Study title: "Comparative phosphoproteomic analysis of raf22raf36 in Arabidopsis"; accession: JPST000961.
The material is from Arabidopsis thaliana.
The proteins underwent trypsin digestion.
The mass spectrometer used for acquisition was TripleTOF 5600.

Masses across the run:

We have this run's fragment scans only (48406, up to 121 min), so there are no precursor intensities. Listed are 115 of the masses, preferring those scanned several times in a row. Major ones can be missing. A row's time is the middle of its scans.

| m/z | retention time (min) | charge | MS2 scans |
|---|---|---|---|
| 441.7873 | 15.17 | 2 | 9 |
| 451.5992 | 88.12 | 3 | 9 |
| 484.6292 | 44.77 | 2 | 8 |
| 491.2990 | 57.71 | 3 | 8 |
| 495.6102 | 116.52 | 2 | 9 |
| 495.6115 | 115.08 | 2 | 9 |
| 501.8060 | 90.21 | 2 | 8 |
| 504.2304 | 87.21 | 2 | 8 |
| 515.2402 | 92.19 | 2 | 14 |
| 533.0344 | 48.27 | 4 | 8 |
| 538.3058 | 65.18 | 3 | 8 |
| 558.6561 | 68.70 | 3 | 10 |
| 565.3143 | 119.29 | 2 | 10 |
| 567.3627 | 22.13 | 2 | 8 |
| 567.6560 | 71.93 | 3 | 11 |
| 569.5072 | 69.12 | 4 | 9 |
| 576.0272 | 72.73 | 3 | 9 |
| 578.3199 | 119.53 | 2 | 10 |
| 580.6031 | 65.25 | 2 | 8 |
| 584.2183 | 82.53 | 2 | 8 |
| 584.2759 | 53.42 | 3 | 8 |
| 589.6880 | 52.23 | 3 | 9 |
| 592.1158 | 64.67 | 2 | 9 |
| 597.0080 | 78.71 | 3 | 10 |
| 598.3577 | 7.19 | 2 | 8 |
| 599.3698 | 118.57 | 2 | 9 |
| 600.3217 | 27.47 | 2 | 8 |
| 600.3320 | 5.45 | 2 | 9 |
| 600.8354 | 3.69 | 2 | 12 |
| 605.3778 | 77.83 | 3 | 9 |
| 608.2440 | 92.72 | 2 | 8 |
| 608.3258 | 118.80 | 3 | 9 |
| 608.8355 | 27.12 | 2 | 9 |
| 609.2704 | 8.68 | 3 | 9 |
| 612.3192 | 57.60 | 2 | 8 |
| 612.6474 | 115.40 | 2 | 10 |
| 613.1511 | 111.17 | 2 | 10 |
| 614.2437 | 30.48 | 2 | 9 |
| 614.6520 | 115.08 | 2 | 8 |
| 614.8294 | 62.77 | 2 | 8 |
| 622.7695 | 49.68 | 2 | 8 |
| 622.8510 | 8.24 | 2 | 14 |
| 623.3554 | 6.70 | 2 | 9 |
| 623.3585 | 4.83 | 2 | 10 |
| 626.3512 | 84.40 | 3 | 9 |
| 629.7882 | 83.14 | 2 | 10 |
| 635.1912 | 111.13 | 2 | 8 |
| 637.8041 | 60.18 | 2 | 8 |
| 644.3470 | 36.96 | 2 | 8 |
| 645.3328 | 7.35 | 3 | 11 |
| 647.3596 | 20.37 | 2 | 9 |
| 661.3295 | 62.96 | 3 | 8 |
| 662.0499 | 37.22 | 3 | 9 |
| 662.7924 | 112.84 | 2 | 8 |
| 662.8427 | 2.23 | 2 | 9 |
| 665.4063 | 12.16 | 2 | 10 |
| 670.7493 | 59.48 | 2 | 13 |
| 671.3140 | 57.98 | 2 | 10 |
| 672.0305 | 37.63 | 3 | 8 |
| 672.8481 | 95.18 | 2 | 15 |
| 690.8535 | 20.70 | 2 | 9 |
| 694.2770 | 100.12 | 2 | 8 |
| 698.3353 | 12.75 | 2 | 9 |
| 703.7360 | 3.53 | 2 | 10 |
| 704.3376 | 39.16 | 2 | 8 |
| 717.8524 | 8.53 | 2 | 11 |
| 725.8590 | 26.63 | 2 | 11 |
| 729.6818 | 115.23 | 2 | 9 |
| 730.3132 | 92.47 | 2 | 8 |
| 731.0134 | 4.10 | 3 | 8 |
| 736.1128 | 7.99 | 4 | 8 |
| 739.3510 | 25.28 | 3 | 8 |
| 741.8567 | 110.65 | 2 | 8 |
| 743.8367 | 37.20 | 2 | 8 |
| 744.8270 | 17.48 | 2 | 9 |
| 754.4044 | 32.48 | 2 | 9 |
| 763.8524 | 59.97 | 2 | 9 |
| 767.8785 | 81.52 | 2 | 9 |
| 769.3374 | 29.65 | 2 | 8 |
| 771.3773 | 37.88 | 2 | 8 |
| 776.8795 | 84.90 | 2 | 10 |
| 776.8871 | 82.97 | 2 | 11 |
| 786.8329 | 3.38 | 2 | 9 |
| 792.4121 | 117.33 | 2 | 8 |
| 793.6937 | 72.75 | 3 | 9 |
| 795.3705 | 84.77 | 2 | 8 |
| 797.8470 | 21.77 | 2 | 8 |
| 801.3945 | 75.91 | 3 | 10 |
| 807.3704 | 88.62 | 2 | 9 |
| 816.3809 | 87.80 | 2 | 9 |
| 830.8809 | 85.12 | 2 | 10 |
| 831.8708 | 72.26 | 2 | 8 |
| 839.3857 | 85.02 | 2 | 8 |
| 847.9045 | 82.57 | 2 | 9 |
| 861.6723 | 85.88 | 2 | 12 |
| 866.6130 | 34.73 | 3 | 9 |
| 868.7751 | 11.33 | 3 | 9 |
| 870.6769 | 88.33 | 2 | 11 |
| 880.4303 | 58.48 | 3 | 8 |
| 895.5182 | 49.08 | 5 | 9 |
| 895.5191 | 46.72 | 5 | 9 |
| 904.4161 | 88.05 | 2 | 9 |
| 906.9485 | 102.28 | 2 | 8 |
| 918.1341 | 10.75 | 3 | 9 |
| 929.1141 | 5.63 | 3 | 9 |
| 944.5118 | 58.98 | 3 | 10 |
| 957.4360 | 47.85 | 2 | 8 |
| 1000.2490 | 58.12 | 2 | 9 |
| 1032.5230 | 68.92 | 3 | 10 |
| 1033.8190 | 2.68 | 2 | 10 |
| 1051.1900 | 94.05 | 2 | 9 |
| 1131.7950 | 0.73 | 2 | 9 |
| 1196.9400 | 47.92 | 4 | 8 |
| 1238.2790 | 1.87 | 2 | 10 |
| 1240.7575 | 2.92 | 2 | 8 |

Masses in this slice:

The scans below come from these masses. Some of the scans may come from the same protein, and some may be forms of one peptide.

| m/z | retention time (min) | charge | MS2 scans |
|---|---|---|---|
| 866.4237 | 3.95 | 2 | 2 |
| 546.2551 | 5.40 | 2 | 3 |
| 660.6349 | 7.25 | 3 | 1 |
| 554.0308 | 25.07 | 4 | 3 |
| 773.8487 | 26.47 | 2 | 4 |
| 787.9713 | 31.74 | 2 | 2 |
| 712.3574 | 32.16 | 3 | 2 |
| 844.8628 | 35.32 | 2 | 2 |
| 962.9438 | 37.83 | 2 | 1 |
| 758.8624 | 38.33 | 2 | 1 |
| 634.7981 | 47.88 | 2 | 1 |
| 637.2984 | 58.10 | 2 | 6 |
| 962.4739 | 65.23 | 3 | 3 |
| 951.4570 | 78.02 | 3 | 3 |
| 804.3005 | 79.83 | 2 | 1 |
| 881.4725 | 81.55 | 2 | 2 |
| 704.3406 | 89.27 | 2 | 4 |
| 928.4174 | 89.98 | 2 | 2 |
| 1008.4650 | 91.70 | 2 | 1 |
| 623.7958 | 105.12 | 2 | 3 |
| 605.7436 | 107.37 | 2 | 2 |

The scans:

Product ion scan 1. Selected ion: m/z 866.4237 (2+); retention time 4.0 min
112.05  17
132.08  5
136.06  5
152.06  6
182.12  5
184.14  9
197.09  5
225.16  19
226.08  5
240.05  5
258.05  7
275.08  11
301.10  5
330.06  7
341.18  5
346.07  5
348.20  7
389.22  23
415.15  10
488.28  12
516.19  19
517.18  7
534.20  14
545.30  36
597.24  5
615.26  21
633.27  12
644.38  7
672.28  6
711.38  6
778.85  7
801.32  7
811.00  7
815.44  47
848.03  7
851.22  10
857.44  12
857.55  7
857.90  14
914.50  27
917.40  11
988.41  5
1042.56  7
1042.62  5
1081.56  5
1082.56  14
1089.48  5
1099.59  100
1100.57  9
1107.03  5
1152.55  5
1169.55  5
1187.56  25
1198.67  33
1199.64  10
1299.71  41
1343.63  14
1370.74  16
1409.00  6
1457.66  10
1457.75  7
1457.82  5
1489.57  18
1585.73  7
Sequences that fit:
  NC[+57.0215]SATVGQVGNVGVNQK - 99%
Interpreted peaks: [(258.05, "b2-NH3"), (275.08, "b2"), (389.22, "y3"), (415.15, "b4-H2O"), (488.28, "y4"), (516.19, "b5-H2O"), (534.20, "b5"), (545.30, "y5"), (615.26, "b6-H2O"), (633.27, "b6"), (644.38, "y6"), (672.28, "b7-H2O"), (801.32, "b8-NH3"), (815.44, "y8"), (914.50, "y9"), (917.40, "b9"), (1042.56, "y10"), (1082.56, "y11-NH3"), (1099.59, "y11"), (1169.55, "b12-H2O"), (1187.56, "b12"), (1198.67, "y12"), (1299.71, "y13"), (1343.63, "b14"), (1370.74, "y14"), (1457.66, "b15"), (1457.75, "y15"), (1585.73, "b16")]

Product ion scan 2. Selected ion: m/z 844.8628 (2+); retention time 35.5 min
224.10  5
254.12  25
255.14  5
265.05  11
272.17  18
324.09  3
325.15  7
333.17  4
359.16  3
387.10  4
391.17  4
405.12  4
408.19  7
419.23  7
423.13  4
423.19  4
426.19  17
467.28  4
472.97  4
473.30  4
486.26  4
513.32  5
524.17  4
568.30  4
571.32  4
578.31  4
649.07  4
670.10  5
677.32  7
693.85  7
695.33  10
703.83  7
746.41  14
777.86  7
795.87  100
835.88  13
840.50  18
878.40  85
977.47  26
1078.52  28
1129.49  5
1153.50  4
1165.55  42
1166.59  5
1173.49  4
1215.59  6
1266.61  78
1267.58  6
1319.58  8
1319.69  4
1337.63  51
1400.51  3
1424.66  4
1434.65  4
Sequences that fit:
  S[+79.9663]PSATSTVSNEEFPR - 98%
Interpreted peaks: [(254.12, "b3-H3PO4"), (255.14, "y2-NH3"), (265.05, "b2"), (272.17, "y2"), (325.15, "b4-H3PO4"), (405.12, "b4-H2O"), (419.23, "y3"), (423.13, "b4"), (426.19, "b5-H3PO4"), (524.17, "b5"), (677.32, "y5"), (703.83, "y13-H2O++"), (795.87, "parent-H3PO4++"), (878.40, "y7"), (977.47, "y8"), (1078.52, "y9"), (1165.55, "y10"), (1266.61, "y11"), (1319.58, "b13-H3PO4"), (1337.63, "y12"), (1400.51, "b13-NH3"), (1424.66, "y13")]

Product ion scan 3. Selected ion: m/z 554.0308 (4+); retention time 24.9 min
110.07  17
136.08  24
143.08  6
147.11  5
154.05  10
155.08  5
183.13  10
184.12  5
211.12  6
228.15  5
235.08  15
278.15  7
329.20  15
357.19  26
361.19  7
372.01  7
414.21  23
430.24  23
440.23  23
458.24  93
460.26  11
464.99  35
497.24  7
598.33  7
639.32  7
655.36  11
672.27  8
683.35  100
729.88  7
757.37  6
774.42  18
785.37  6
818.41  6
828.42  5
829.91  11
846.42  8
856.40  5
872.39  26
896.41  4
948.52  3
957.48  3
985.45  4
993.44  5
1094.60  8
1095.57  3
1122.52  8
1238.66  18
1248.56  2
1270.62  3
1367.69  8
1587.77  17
Sequences that fit:
  RAETPAGYPC[+305.0682]IRPIHVK - 75%
Interpreted peaks: [(110.07, "Imm-H"), (136.08, "Imm-Y"), (147.11, "y1"), (211.12, "b2-NH3"), (278.15, "b5++"), (329.20, "a3"), (357.19, "b3"), (430.24, "a4"), (440.23, "b4-H2O"), (458.24, "b4"), (464.99, "y14++++"), (497.24, "y15++++"), (683.35, "b7"), (757.37, "y10-NH3++"), (818.41, "a8"), (829.91, "y12++"), (846.42, "b8"), (985.45, "internal PC[+305.0682]IRPI"), (1270.62, "y8"), (1367.69, "y9"), (1587.77, "y11")]

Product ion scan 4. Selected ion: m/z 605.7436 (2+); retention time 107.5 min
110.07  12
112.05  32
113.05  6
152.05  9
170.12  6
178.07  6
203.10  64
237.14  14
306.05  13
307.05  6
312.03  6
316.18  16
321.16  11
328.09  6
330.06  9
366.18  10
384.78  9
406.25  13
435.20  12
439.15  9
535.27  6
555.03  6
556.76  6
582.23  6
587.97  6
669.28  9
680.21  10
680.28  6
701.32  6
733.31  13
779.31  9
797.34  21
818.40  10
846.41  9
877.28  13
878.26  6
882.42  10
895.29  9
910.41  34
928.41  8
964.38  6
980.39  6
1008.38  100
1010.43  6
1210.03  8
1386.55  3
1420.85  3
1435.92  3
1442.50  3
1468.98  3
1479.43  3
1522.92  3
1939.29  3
Sequences that fit:
  HVES[+79.9663]M[+15.9949]SQLPS - 95%
Interpreted peaks: [(110.07, "Imm-H"), (203.10, "y2"), (237.14, "b2"), (316.18, "y3"), (366.18, "b3"), (435.20, "b4-H3PO4"), (439.15, "b7-H2O++"), (556.76, "parent-H3PO4++"), (582.23, "b5-H3PO4"), (680.21, "b5"), (877.28, "b7-H2O"), (878.26, "b7-NH3"), (895.29, "b7"), (910.41, "b8-H3PO4"), (1008.38, "b8")]

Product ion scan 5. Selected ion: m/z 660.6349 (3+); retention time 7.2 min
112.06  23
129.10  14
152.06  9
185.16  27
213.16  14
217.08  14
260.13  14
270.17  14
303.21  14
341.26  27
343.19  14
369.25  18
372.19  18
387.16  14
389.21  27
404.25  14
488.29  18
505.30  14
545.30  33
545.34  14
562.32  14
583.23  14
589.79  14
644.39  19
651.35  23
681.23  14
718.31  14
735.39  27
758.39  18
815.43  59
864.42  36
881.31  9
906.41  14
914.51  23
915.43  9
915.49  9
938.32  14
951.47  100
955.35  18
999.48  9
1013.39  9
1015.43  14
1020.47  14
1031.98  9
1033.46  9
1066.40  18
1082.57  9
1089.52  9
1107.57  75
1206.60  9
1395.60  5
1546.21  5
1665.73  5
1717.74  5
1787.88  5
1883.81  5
Sequences that fit:
  NC[+305.0682]SATVGQVGNVGVNQK - 40%
Interpreted peaks: [(129.10, "y1-H2O"), (372.19, "y3-NH3"), (389.21, "y3"), (488.29, "y4"), (545.30, "y5"), (815.43, "y8"), (881.31, "b6"), (914.51, "y9"), (938.32, "b7"), (1066.40, "b8"), (1082.57, "y11-NH3")]

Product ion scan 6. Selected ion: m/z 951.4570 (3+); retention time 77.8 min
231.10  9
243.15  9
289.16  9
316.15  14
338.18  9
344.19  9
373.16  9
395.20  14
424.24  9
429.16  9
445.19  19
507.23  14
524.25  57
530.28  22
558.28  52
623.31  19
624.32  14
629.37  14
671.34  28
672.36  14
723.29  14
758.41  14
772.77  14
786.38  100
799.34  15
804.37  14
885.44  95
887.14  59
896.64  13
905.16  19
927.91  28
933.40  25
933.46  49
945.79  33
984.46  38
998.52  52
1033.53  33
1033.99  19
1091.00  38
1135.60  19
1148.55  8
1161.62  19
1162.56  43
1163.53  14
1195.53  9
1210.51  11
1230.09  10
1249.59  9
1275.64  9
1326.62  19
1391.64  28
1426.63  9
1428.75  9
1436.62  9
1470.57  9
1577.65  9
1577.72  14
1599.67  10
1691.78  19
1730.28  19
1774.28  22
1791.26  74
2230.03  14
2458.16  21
Sequences that fit:
  KTELGVEEFEIDADDYIVYVEGYR - 99%
Interpreted peaks: [(231.10, "internal TE"), (338.18, "y2"), (395.20, "y3"), (524.25, "y4"), (623.31, "y5"), (786.38, "y6"), (885.44, "y7"), (927.91, "b16++"), (945.79, "parent-NH3+++"), (984.46, "b17++"), (998.52, "y8"), (1033.53, "b9"), (1033.99, "b18++"), (1162.56, "b10"), (1249.59, "b22-NH3++"), (1275.64, "b11"), (1391.64, "y11"), (1577.72, "y13"), (1691.78, "b15"), (2230.03, "b19"), (2458.16, "b21")]

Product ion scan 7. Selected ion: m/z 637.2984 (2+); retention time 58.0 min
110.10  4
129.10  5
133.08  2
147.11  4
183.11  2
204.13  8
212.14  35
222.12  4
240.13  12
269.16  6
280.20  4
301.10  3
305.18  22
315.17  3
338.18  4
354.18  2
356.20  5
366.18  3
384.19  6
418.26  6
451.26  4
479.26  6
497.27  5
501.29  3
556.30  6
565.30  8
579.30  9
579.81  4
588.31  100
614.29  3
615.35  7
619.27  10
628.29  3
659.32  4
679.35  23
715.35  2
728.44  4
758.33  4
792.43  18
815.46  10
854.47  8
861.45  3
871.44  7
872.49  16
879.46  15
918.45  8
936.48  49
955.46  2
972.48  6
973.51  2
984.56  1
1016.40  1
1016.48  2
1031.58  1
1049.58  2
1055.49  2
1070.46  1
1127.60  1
Sequences that fit:
  GS[+79.9663]LGSLNM[+15.9949]ITGK - 99%
Interpreted peaks: [(147.11, "y1"), (204.13, "y2"), (240.13, "b3-H3PO4"), (305.18, "y3"), (384.19, "b5-H3PO4"), (418.26, "y4"), (497.27, "b6-H3PO4"), (565.30, "y5"), (588.31, "parent-H3PO4++"), (628.29, "parent-H2O++"), (679.35, "y6"), (792.43, "y7"), (815.46, "y8-CH4SO"), (861.45, "y8-H2O"), (871.44, "b9-H3PO4"), (872.49, "y9-CH4SO"), (879.46, "y8"), (918.45, "y9-H2O"), (936.48, "y9"), (972.48, "b10-H3PO4"), (1049.58, "y10"), (1070.46, "b10")]

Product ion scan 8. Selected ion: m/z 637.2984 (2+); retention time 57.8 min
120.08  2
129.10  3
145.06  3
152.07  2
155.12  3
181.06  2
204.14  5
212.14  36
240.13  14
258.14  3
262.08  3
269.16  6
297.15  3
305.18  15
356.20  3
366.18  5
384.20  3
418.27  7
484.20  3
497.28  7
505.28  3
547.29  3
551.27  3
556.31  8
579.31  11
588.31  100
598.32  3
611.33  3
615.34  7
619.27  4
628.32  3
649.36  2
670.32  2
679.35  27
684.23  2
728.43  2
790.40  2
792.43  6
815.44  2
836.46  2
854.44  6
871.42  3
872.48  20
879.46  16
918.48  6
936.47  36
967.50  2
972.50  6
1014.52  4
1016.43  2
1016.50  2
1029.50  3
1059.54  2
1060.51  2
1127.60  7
The same precursor as scan 7 and at about the same time. Recurring here: that scan's y2, y3, y4, y6, y7, y8 and y9.
Sequences that fit:
  GS[+79.9663]LGSLNM[+15.9949]ITGK - 98%
Interpreted peaks: [(129.10, "y1-H2O"), (145.06, "internal GS"), (204.14, "y2"), (240.13, "b3-H3PO4"), (258.14, "internal LGS"), (297.15, "b4-H3PO4"), (305.18, "y3"), (384.20, "b5-H3PO4"), (418.27, "y4"), (497.28, "b6-H3PO4"), (547.29, "y5-H2O"), (588.31, "parent-H3PO4++"), (679.35, "y6"), (728.43, "y7-CH4SO"), (792.43, "y7"), (871.42, "b9-H3PO4"), (872.48, "y9-CH4SO"), (879.46, "y8"), (918.48, "y9-H2O"), (936.47, "y9"), (972.50, "b10-H3PO4"), (1029.50, "b11-H3PO4")]

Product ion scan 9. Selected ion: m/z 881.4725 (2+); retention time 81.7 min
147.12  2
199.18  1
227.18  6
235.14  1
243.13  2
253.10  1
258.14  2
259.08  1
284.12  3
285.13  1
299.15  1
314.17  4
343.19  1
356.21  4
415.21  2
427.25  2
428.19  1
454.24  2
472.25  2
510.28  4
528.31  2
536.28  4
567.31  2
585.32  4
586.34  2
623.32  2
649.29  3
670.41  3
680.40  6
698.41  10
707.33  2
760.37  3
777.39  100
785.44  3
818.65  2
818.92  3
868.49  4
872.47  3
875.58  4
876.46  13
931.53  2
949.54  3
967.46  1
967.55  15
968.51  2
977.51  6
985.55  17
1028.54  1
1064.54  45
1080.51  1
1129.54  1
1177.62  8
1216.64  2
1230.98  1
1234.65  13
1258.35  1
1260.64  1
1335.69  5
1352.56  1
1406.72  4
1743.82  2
Sequences that fit:
  LLEATGISTVPGSGFGQK - 99%
Interpreted peaks: [(199.18, "a2"), (227.18, "b2"), (258.14, "y2-NH3"), (314.17, "internal LEA"), (356.21, "b3"), (427.25, "b4"), (510.28, "b5-H2O"), (528.31, "b5"), (536.28, "y5"), (567.31, "b6-H2O"), (585.32, "b6"), (623.32, "y6"), (680.40, "b7-H2O"), (698.41, "b7"), (760.37, "y8-NH3"), (777.39, "y8"), (785.44, "b8"), (868.49, "b9-H2O"), (872.47, "parent-H2O++"), (876.46, "y9"), (967.55, "b10-H2O"), (977.51, "y10"), (985.55, "b10"), (1064.54, "y11"), (1177.62, "y12"), (1216.64, "y13-H2O"), (1234.65, "y13"), (1335.69, "y14"), (1406.72, "y15")]

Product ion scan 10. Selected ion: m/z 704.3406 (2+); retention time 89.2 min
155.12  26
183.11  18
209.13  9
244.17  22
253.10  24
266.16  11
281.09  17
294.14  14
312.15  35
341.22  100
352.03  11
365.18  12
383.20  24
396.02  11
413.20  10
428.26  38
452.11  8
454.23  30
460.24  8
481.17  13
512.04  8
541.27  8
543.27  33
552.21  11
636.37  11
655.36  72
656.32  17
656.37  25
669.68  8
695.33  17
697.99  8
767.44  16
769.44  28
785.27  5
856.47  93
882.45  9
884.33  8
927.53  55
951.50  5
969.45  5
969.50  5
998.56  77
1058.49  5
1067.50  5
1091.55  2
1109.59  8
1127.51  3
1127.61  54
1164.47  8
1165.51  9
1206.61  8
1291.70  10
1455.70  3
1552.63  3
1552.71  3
Sequences that fit:
  S[+79.9663]IEAASLLDSPPK - 99%
Interpreted peaks: [(183.11, "b2-H3PO4"), (244.17, "y2"), (253.10, "a2"), (281.09, "b2"), (312.15, "b3-H3PO4"), (341.22, "y3"), (383.20, "b4-H3PO4"), (413.20, "internal LDSP"), (428.26, "y4"), (454.23, "b5-H3PO4"), (481.17, "b4"), (541.27, "b6-H3PO4"), (543.27, "y5"), (552.21, "b5"), (655.36, "parent-H3PO4++"), (656.37, "y6"), (695.33, "parent-H2O++"), (767.44, "b8-H3PO4"), (769.44, "y7"), (856.47, "y8"), (882.45, "b9-H3PO4"), (927.53, "y9"), (969.50, "b10-H3PO4"), (998.56, "y10"), (1109.59, "y11-H2O"), (1127.61, "y11")]

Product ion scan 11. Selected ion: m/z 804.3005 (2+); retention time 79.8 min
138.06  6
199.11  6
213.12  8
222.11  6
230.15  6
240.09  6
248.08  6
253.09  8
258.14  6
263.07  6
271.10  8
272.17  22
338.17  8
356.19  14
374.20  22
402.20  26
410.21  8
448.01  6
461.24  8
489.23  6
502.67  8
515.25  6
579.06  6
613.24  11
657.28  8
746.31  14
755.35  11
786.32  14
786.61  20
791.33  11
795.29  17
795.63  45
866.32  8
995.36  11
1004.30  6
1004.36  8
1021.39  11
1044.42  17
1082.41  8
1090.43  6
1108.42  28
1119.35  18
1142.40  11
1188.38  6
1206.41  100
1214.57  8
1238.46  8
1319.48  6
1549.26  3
Sequences that fit:
  GSSGISDDM[+15.9949]ESSS[+79.9663]PR - 80%
  GSSGISDDM[+15.9949]ES[+79.9663]SSPR - 10%
  GSSGISDDM[+15.9949]ESS[+79.9663]SPR - 5%
Interpreted peaks (top candidate): [(263.07, "internal DM[+15.9949]"), (271.10, "b4-H2O"), (272.17, "y2"), (374.20, "a5"), (402.20, "b5"), (461.24, "a6"), (489.23, "b6"), (502.67, "y8++"), (515.25, "y5-H3PO4"), (613.24, "y5"), (791.33, "y7-H3PO4"), (795.29, "parent-H2O++"), (866.32, "b9"), (995.36, "b10"), (1004.36, "y8"), (1021.39, "y9-H3PO4"), (1082.41, "b11"), (1108.42, "y10-H3PO4"), (1119.35, "y9"), (1142.40, "y10-CH4SO"), (1188.38, "y10-H2O"), (1206.41, "y10"), (1238.46, "b13-H3PO4"), (1319.48, "y11")]

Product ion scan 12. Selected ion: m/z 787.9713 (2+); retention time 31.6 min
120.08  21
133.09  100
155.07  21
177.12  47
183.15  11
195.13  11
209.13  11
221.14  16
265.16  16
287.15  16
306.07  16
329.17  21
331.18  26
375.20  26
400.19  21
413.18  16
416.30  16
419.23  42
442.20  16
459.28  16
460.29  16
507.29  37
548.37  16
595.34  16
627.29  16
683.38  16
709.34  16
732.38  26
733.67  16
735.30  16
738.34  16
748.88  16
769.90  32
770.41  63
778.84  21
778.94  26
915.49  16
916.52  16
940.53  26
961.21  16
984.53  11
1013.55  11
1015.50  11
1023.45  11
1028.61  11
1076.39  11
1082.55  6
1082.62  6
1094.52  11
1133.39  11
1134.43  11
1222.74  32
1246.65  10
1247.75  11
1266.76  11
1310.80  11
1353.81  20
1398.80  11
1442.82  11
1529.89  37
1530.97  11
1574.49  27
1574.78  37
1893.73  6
Sequences that fit: unknown

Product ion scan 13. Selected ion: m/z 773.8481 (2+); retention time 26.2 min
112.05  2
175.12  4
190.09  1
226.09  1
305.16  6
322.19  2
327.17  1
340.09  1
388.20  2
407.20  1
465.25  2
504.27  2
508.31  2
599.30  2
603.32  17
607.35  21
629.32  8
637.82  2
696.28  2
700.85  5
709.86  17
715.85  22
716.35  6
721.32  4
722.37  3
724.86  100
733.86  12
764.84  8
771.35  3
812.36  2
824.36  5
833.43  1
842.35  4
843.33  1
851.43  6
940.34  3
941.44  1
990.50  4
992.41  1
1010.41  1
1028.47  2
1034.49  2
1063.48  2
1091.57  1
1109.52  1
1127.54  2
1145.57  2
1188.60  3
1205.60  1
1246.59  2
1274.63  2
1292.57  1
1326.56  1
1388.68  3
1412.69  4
Sequences that fit:
  SSS[+79.9663]PTREDVSVFR - 70%
  S[+79.9663]SSPTREDVSVFR - 15%
  SS[+79.9663]SPTREDVSVFR - 10%
Interpreted peaks (top candidate): [(175.12, "y1"), (305.16, "y2-NH3"), (322.19, "y2"), (504.27, "y8++"), (603.32, "y10++"), (607.35, "y5"), (637.82, "b12-H3PO4++"), (696.28, "b6"), (721.32, "y12-H2O++"), (722.37, "y6"), (724.86, "parent-H3PO4++"), (764.84, "parent-H2O++"), (833.43, "y7-H2O"), (842.35, "b8-H3PO4"), (851.43, "y7"), (940.34, "b8"), (941.44, "b9-H3PO4"), (990.50, "y8-NH3"), (1028.47, "b10-H3PO4"), (1091.57, "y9-NH3"), (1127.54, "b11-H3PO4"), (1188.60, "y10-NH3"), (1274.63, "y11-H3PO4")]

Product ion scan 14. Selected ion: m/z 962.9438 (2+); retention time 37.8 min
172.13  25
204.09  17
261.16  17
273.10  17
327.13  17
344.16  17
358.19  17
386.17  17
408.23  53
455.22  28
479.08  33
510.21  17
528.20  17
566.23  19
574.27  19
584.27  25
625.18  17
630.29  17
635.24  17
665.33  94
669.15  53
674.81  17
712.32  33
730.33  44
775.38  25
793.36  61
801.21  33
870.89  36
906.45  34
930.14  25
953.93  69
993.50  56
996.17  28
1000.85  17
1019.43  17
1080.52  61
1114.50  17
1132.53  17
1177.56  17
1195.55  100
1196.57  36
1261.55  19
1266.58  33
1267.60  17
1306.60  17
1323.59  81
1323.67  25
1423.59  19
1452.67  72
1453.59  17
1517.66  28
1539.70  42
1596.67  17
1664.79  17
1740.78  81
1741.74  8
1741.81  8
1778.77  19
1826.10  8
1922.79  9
Sequences that fit:
  AIGSGSEGADSSLQEQFNK - 99%
Interpreted peaks: [(386.17, "internal QEQ"), (455.22, "b6-H2O"), (584.27, "b7-H2O"), (665.33, "y5"), (712.32, "b9-H2O"), (730.33, "b9"), (775.38, "y6-H2O"), (870.89, "y17++"), (953.93, "parent-H2O++"), (993.50, "y8"), (1019.43, "b12"), (1080.52, "y9"), (1114.50, "b13-H2O"), (1132.53, "b13"), (1177.56, "y10-H2O"), (1195.55, "y10"), (1266.58, "y11"), (1306.60, "y12-NH3"), (1452.67, "y13"), (1517.66, "b16"), (1539.70, "y14"), (1740.78, "y17"), (1778.77, "b18")]

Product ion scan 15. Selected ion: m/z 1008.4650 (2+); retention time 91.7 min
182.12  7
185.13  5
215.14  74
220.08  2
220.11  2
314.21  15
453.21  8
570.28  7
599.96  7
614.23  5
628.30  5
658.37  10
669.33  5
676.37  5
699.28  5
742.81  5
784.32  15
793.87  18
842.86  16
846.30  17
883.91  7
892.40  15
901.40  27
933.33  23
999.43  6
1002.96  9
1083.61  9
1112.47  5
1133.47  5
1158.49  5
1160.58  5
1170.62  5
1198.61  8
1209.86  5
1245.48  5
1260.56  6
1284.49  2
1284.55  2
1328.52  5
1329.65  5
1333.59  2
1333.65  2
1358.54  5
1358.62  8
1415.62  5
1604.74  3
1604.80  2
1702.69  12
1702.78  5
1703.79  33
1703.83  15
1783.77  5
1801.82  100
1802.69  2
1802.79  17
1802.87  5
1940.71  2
Sequences that fit:
  S[+79.9663]PHSVEESPQSLGSTVVPV - 60%
  SPHS[+79.9663]VEESPQSLGSTVVPV - 15%
Interpreted peaks (top candidate): [(215.14, "y2"), (453.21, "internal HSVE"), (570.28, "internal PQSLGS"), (614.23, "b11-H2O++"), (658.37, "y7"), (699.28, "b13-H2O++"), (742.81, "b14-H2O++"), (842.86, "b16-H2O++"), (846.30, "b7"), (892.40, "b17-H2O++"), (901.40, "b17++"), (933.33, "b8"), (1083.61, "y11"), (1170.62, "y12"), (1245.48, "b11"), (1260.56, "b12-H3PO4"), (1358.54, "b12"), (1604.74, "b16-H3PO4"), (1703.83, "b17-H3PO4"), (1783.77, "b17-H2O"), (1801.82, "b17")]

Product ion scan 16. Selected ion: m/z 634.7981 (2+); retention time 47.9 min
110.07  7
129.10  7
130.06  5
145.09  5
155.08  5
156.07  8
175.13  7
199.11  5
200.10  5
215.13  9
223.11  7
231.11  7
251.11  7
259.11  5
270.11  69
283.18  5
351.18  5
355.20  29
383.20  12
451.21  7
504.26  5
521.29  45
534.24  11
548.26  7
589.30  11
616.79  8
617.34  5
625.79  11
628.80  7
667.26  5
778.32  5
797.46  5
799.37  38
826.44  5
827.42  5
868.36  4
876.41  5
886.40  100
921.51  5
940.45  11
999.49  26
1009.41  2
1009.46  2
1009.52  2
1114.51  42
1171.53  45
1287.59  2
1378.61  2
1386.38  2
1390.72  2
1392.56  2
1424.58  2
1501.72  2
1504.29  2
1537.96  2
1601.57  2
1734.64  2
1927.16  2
Sequences that fit:
  PGDISYDQFAR - 99%
Interpreted peaks: [(155.08, "b2"), (270.11, "b3"), (355.20, "a4"), (383.20, "b4"), (504.26, "y4-NH3"), (521.29, "y4"), (625.79, "parent-H2O++"), (799.37, "y6"), (886.40, "y7"), (999.49, "y8"), (1114.51, "y9"), (1171.53, "y10")]

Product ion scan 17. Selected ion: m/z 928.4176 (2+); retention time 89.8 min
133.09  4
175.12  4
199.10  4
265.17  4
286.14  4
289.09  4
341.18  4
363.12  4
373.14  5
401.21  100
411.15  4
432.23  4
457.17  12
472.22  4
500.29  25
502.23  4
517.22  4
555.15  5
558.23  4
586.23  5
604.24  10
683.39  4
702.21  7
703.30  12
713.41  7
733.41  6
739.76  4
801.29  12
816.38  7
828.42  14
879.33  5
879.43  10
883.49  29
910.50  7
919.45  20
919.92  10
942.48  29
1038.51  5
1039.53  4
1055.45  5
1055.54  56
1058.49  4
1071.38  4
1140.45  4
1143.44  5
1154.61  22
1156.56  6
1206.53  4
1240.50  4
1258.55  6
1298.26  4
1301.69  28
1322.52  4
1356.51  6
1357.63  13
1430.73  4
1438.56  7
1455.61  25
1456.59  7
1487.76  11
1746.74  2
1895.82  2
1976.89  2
Sequences that fit:
  S[+79.9663]NSGEFVLNDNVVPER - 80%
  SNS[+79.9663]GEFVLNDNVVPER - 15%
Interpreted peaks (top candidate): [(175.12, "y1"), (401.21, "y3"), (457.17, "b5-H3PO4"), (500.29, "y4"), (555.15, "b5"), (604.24, "b6-H3PO4"), (702.21, "b6"), (703.30, "b7-H3PO4"), (801.29, "b7"), (816.38, "b8-H3PO4"), (828.42, "y7"), (879.43, "parent-H3PO4++"), (919.92, "parent-NH3++"), (1038.51, "y9-NH3"), (1055.54, "y9"), (1143.44, "b10"), (1154.61, "y10"), (1258.55, "b12-H3PO4"), (1301.69, "y11"), (1357.63, "b13-H3PO4"), (1430.73, "y12"), (1438.56, "b13-NH3"), (1455.61, "b13"), (1487.76, "y13")]

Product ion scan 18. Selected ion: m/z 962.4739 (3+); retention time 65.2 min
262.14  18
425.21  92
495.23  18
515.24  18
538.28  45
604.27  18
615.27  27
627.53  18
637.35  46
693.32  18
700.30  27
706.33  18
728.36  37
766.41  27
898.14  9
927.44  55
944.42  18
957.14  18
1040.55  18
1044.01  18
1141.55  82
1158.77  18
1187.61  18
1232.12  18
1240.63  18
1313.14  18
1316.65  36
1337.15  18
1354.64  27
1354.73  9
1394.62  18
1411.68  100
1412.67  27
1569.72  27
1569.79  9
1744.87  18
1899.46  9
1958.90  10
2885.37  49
Sequences that fit:
  NVDSAQLAQLFESAGNVEM[+15.9949]VEVIYDK - 90%
Interpreted peaks: [(262.14, "y2"), (425.21, "y3"), (538.28, "y4"), (615.27, "b6"), (637.35, "y5"), (706.33, "y12++"), (728.36, "b7"), (766.41, "y6"), (927.44, "b9"), (1040.55, "b10"), (1044.01, "y18++"), (1141.55, "y9"), (1187.61, "b11"), (1240.63, "y10"), (1316.65, "b12"), (1354.64, "y11"), (1411.68, "y12"), (1569.72, "y14"), (1744.87, "b17")]

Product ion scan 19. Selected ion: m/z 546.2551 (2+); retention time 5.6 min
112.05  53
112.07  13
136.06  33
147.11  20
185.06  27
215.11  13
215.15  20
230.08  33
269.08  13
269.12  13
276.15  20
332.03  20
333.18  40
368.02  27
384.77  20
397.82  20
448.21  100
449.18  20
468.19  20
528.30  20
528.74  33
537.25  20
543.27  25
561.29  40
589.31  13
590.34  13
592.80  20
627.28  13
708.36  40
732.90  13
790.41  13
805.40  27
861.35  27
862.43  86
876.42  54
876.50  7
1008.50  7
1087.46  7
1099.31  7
Sequences that fit:
  DNGPFIN[+0.9840]GEK - 99%
Interpreted peaks: [(230.08, "b2"), (269.08, "b3-H2O"), (269.12, "internal NGP"), (276.15, "y2"), (333.18, "y3"), (448.21, "y4"), (537.25, "parent-H2O++"), (543.27, "y5-H2O"), (561.29, "y5"), (627.28, "b6-NH3"), (708.36, "y6"), (805.40, "y7"), (862.43, "y8")]

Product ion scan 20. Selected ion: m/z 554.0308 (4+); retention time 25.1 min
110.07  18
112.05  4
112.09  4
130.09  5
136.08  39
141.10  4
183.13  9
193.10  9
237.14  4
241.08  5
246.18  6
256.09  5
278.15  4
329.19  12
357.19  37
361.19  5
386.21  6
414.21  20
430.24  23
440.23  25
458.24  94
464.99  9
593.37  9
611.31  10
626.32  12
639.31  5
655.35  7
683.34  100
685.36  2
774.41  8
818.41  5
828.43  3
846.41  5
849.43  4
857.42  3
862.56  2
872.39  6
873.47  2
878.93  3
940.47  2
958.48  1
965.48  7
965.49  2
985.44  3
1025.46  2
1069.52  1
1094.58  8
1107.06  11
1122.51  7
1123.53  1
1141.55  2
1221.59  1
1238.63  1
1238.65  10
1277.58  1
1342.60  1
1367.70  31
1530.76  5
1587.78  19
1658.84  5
Sequences that fit:
  RAETPAGYPC[+305.0682]IRPIHVK - 85%
Interpreted peaks: [(110.07, "Imm-H"), (130.09, "y1-NH3"), (136.08, "Imm-Y"), (246.18, "y2"), (278.15, "b5++"), (329.19, "a3"), (357.19, "b3"), (430.24, "a4"), (440.23, "b4-H2O"), (458.24, "b4"), (464.99, "y14++++"), (593.37, "y5"), (626.32, "b6"), (655.35, "a7"), (683.34, "b7"), (818.41, "a8"), (846.41, "b8"), (862.56, "y7"), (1107.06, "parent++"), (1367.70, "y9"), (1530.76, "y10"), (1587.78, "y11"), (1658.84, "y12")]

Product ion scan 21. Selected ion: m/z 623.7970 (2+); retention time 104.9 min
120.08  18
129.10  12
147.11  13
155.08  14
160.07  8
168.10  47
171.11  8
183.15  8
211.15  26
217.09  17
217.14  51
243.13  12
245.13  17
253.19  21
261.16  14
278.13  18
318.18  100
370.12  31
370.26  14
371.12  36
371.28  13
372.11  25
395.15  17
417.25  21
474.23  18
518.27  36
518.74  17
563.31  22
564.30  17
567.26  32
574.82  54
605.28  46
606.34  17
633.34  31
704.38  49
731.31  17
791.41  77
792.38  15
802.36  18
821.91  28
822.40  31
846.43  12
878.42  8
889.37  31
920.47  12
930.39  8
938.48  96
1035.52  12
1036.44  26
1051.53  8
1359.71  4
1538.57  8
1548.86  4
Sequences that fit:
  LPFSAS[+79.9663]FVGGGK - 99%
Interpreted peaks: [(120.08, "Imm-F"), (129.10, "y1-H2O"), (147.11, "y1"), (183.15, "a2"), (211.15, "b2"), (261.16, "y3"), (318.18, "y4"), (417.25, "y5"), (518.27, "y11-H3PO4++"), (567.26, "y11++"), (574.82, "parent-H3PO4++"), (633.34, "y7-H3PO4"), (704.38, "y8-H3PO4"), (731.31, "y7"), (791.41, "y9-H3PO4"), (802.36, "y8"), (889.37, "y9"), (938.48, "y10-H3PO4"), (1035.52, "y11-H3PO4"), (1036.44, "y10")]

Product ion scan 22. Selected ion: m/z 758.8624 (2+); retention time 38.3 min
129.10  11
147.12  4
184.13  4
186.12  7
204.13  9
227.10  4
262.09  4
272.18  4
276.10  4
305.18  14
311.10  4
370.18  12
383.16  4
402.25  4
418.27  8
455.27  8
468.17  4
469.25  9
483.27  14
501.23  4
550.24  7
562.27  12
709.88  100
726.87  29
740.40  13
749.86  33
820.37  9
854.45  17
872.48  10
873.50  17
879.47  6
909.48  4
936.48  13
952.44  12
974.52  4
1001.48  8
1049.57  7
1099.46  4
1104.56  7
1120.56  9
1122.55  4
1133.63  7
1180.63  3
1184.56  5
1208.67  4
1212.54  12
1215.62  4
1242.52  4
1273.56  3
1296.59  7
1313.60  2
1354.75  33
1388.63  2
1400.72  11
Against scan 7, this peptide measures about 243.13 Da heavier. The peaks in common include scan 7's y1, y2, y3, y4, y8, y9 and y10. Shifted by that mass: that scan's b10 to 1313.60 (b12 here).
Sequences that fit:
  SRGS[+79.9663]LGSLNM[+15.9949]ITGK - 80%
  S[+79.9663]RGSLGSLNM[+15.9949]ITGK - 15%
Interpreted peaks (top candidate): [(129.10, "y1-H2O"), (147.12, "y1"), (186.12, "y2-H2O"), (204.13, "y2"), (305.18, "y3"), (370.18, "b4-H3PO4"), (418.27, "y4"), (468.17, "b4"), (483.27, "b5-H3PO4"), (550.24, "b10++"), (709.88, "parent-H3PO4++"), (726.87, "parent-CH4SO++"), (740.40, "b8-H3PO4"), (749.86, "parent-H2O++"), (820.37, "b8-H2O"), (854.45, "b9-H3PO4"), (879.47, "y8"), (936.48, "y9"), (952.44, "b9"), (1001.48, "b10-H3PO4"), (1049.57, "y10"), (1099.46, "b10"), (1184.56, "a11"), (1212.54, "b11"), (1215.62, "b12-H3PO4"), (1296.59, "b12-NH3"), (1313.60, "b12")]

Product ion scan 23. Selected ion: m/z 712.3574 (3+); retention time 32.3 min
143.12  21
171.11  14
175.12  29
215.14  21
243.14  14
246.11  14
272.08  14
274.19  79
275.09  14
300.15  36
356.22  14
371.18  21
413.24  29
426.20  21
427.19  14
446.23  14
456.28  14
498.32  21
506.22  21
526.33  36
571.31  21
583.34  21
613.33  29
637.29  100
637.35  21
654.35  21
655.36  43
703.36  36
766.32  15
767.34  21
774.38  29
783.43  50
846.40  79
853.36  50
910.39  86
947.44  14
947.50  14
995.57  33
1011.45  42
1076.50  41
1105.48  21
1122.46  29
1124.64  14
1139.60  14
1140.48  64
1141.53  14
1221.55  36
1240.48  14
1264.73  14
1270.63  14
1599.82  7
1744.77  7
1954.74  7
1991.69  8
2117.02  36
Sequences that fit:
  AVEILEQLVETGSETM[+15.9949]DVR - 99%
Interpreted peaks: [(143.12, "a2"), (171.11, "b2"), (175.12, "y1"), (274.19, "y2"), (300.15, "b3"), (413.24, "b4"), (427.19, "y7++"), (506.22, "y9++"), (526.33, "b5"), (637.29, "y5"), (637.35, "b6-H2O"), (655.36, "b6"), (783.43, "b7"), (846.40, "y8-CH4SO"), (853.36, "y7"), (910.39, "y8"), (947.44, "y9-CH4SO"), (995.57, "b9"), (1011.45, "y9"), (1122.46, "y10-H2O"), (1124.64, "b10"), (1140.48, "y10"), (1221.55, "y11-H2O"), (1599.82, "b15")]

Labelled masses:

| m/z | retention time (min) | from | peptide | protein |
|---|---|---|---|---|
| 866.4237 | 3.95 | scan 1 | NC[+57.0215]SATVGQVGNVGVNQK | rpl2-A |
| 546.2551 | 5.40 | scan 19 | DNGPFIN[+0.9840]GEK | DHAR3 |
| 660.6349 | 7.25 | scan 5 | NC[+305.0682]SATVGQVGNVGVNQK (only a guess) | rpl2-A, if the peptide is right |
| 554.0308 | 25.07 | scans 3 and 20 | RAETPAGYPC[+305.0682]IRPIHVK | GLP1 |
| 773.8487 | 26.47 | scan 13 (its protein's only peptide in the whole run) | SSS[+79.9663]PTREDVSVFR (site uncertain) | RRM domain-containing protein (A0A5S9YBN2) (rests on one peptide) |
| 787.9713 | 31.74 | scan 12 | not assigned | - |
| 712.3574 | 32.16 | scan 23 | AVEILEQLVETGSETM[+15.9949]DVR | CCT8 |
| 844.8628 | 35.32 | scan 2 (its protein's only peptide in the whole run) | S[+79.9663]PSATSTVSNEEFPR | PUB4 (rests on one peptide) |
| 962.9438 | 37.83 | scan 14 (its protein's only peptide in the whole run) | AIGSGSEGADSSLQEQFNK | PAE1 (or a close relative) (rests on one peptide) |
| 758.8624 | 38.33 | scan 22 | SRGS[+79.9663]LGSLNM[+15.9949]ITGK (site uncertain) | BZIP16 |
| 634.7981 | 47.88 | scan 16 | PGDISYDQFAR | GGAT1 |
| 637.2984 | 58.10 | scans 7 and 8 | GS[+79.9663]LGSLNM[+15.9949]ITGK | BZIP16 |
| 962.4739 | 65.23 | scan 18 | NVDSAQLAQLFESAGNVEM[+15.9949]VEVIYDK | CP29B (or a close relative) |
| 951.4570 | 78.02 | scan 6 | KTELGVEEFEIDADDYIVYVEGYR | NSP1 (or a close relative) |
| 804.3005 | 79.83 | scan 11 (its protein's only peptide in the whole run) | GSSGISDDM[+15.9949]ESSS[+79.9663]PR (site uncertain) | VPS39 (rests on one peptide) |
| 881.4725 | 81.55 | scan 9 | LLEATGISTVPGSGFGQK | GGAT1 (or a close relative) |
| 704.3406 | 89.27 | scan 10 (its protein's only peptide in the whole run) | S[+79.9663]IEAASLLDSPPK | At1g67910 (Q9C9V7) (rests on one peptide) |
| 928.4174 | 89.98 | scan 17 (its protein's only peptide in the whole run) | S[+79.9663]NSGEFVLNDNVVPER (site uncertain) | Alpha/beta-Hydrolases superfamily protein (F4K8L2) (rests on one peptide) |
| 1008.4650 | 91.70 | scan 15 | S[+79.9663]PHSVEESPQSLGSTVVPV (uncertain) | RD29A, if the peptide is right |
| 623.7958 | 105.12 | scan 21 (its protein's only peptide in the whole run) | LPFSAS[+79.9663]FVGGGK | S40-7 (rests on one peptide) |
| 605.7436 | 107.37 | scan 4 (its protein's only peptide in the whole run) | HVES[+79.9663]M[+15.9949]SQLPS | ACS (rests on one peptide) |

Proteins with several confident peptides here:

- Scans 7, 8 and 22: 2 peptides of bZIP transcription factor 16 (BZIP16, Q501B2). These scans cover residues 149-162 of its 409 residues.
- Scans 9 and 16: 2 peptides of Glutamate--glyoxylate aminotransferase 1 (GGAT1, Q9LR30). These scans cover residues 344-354 and 420-437 of its 481 residues. 1 of the peptides could also come from a close relative.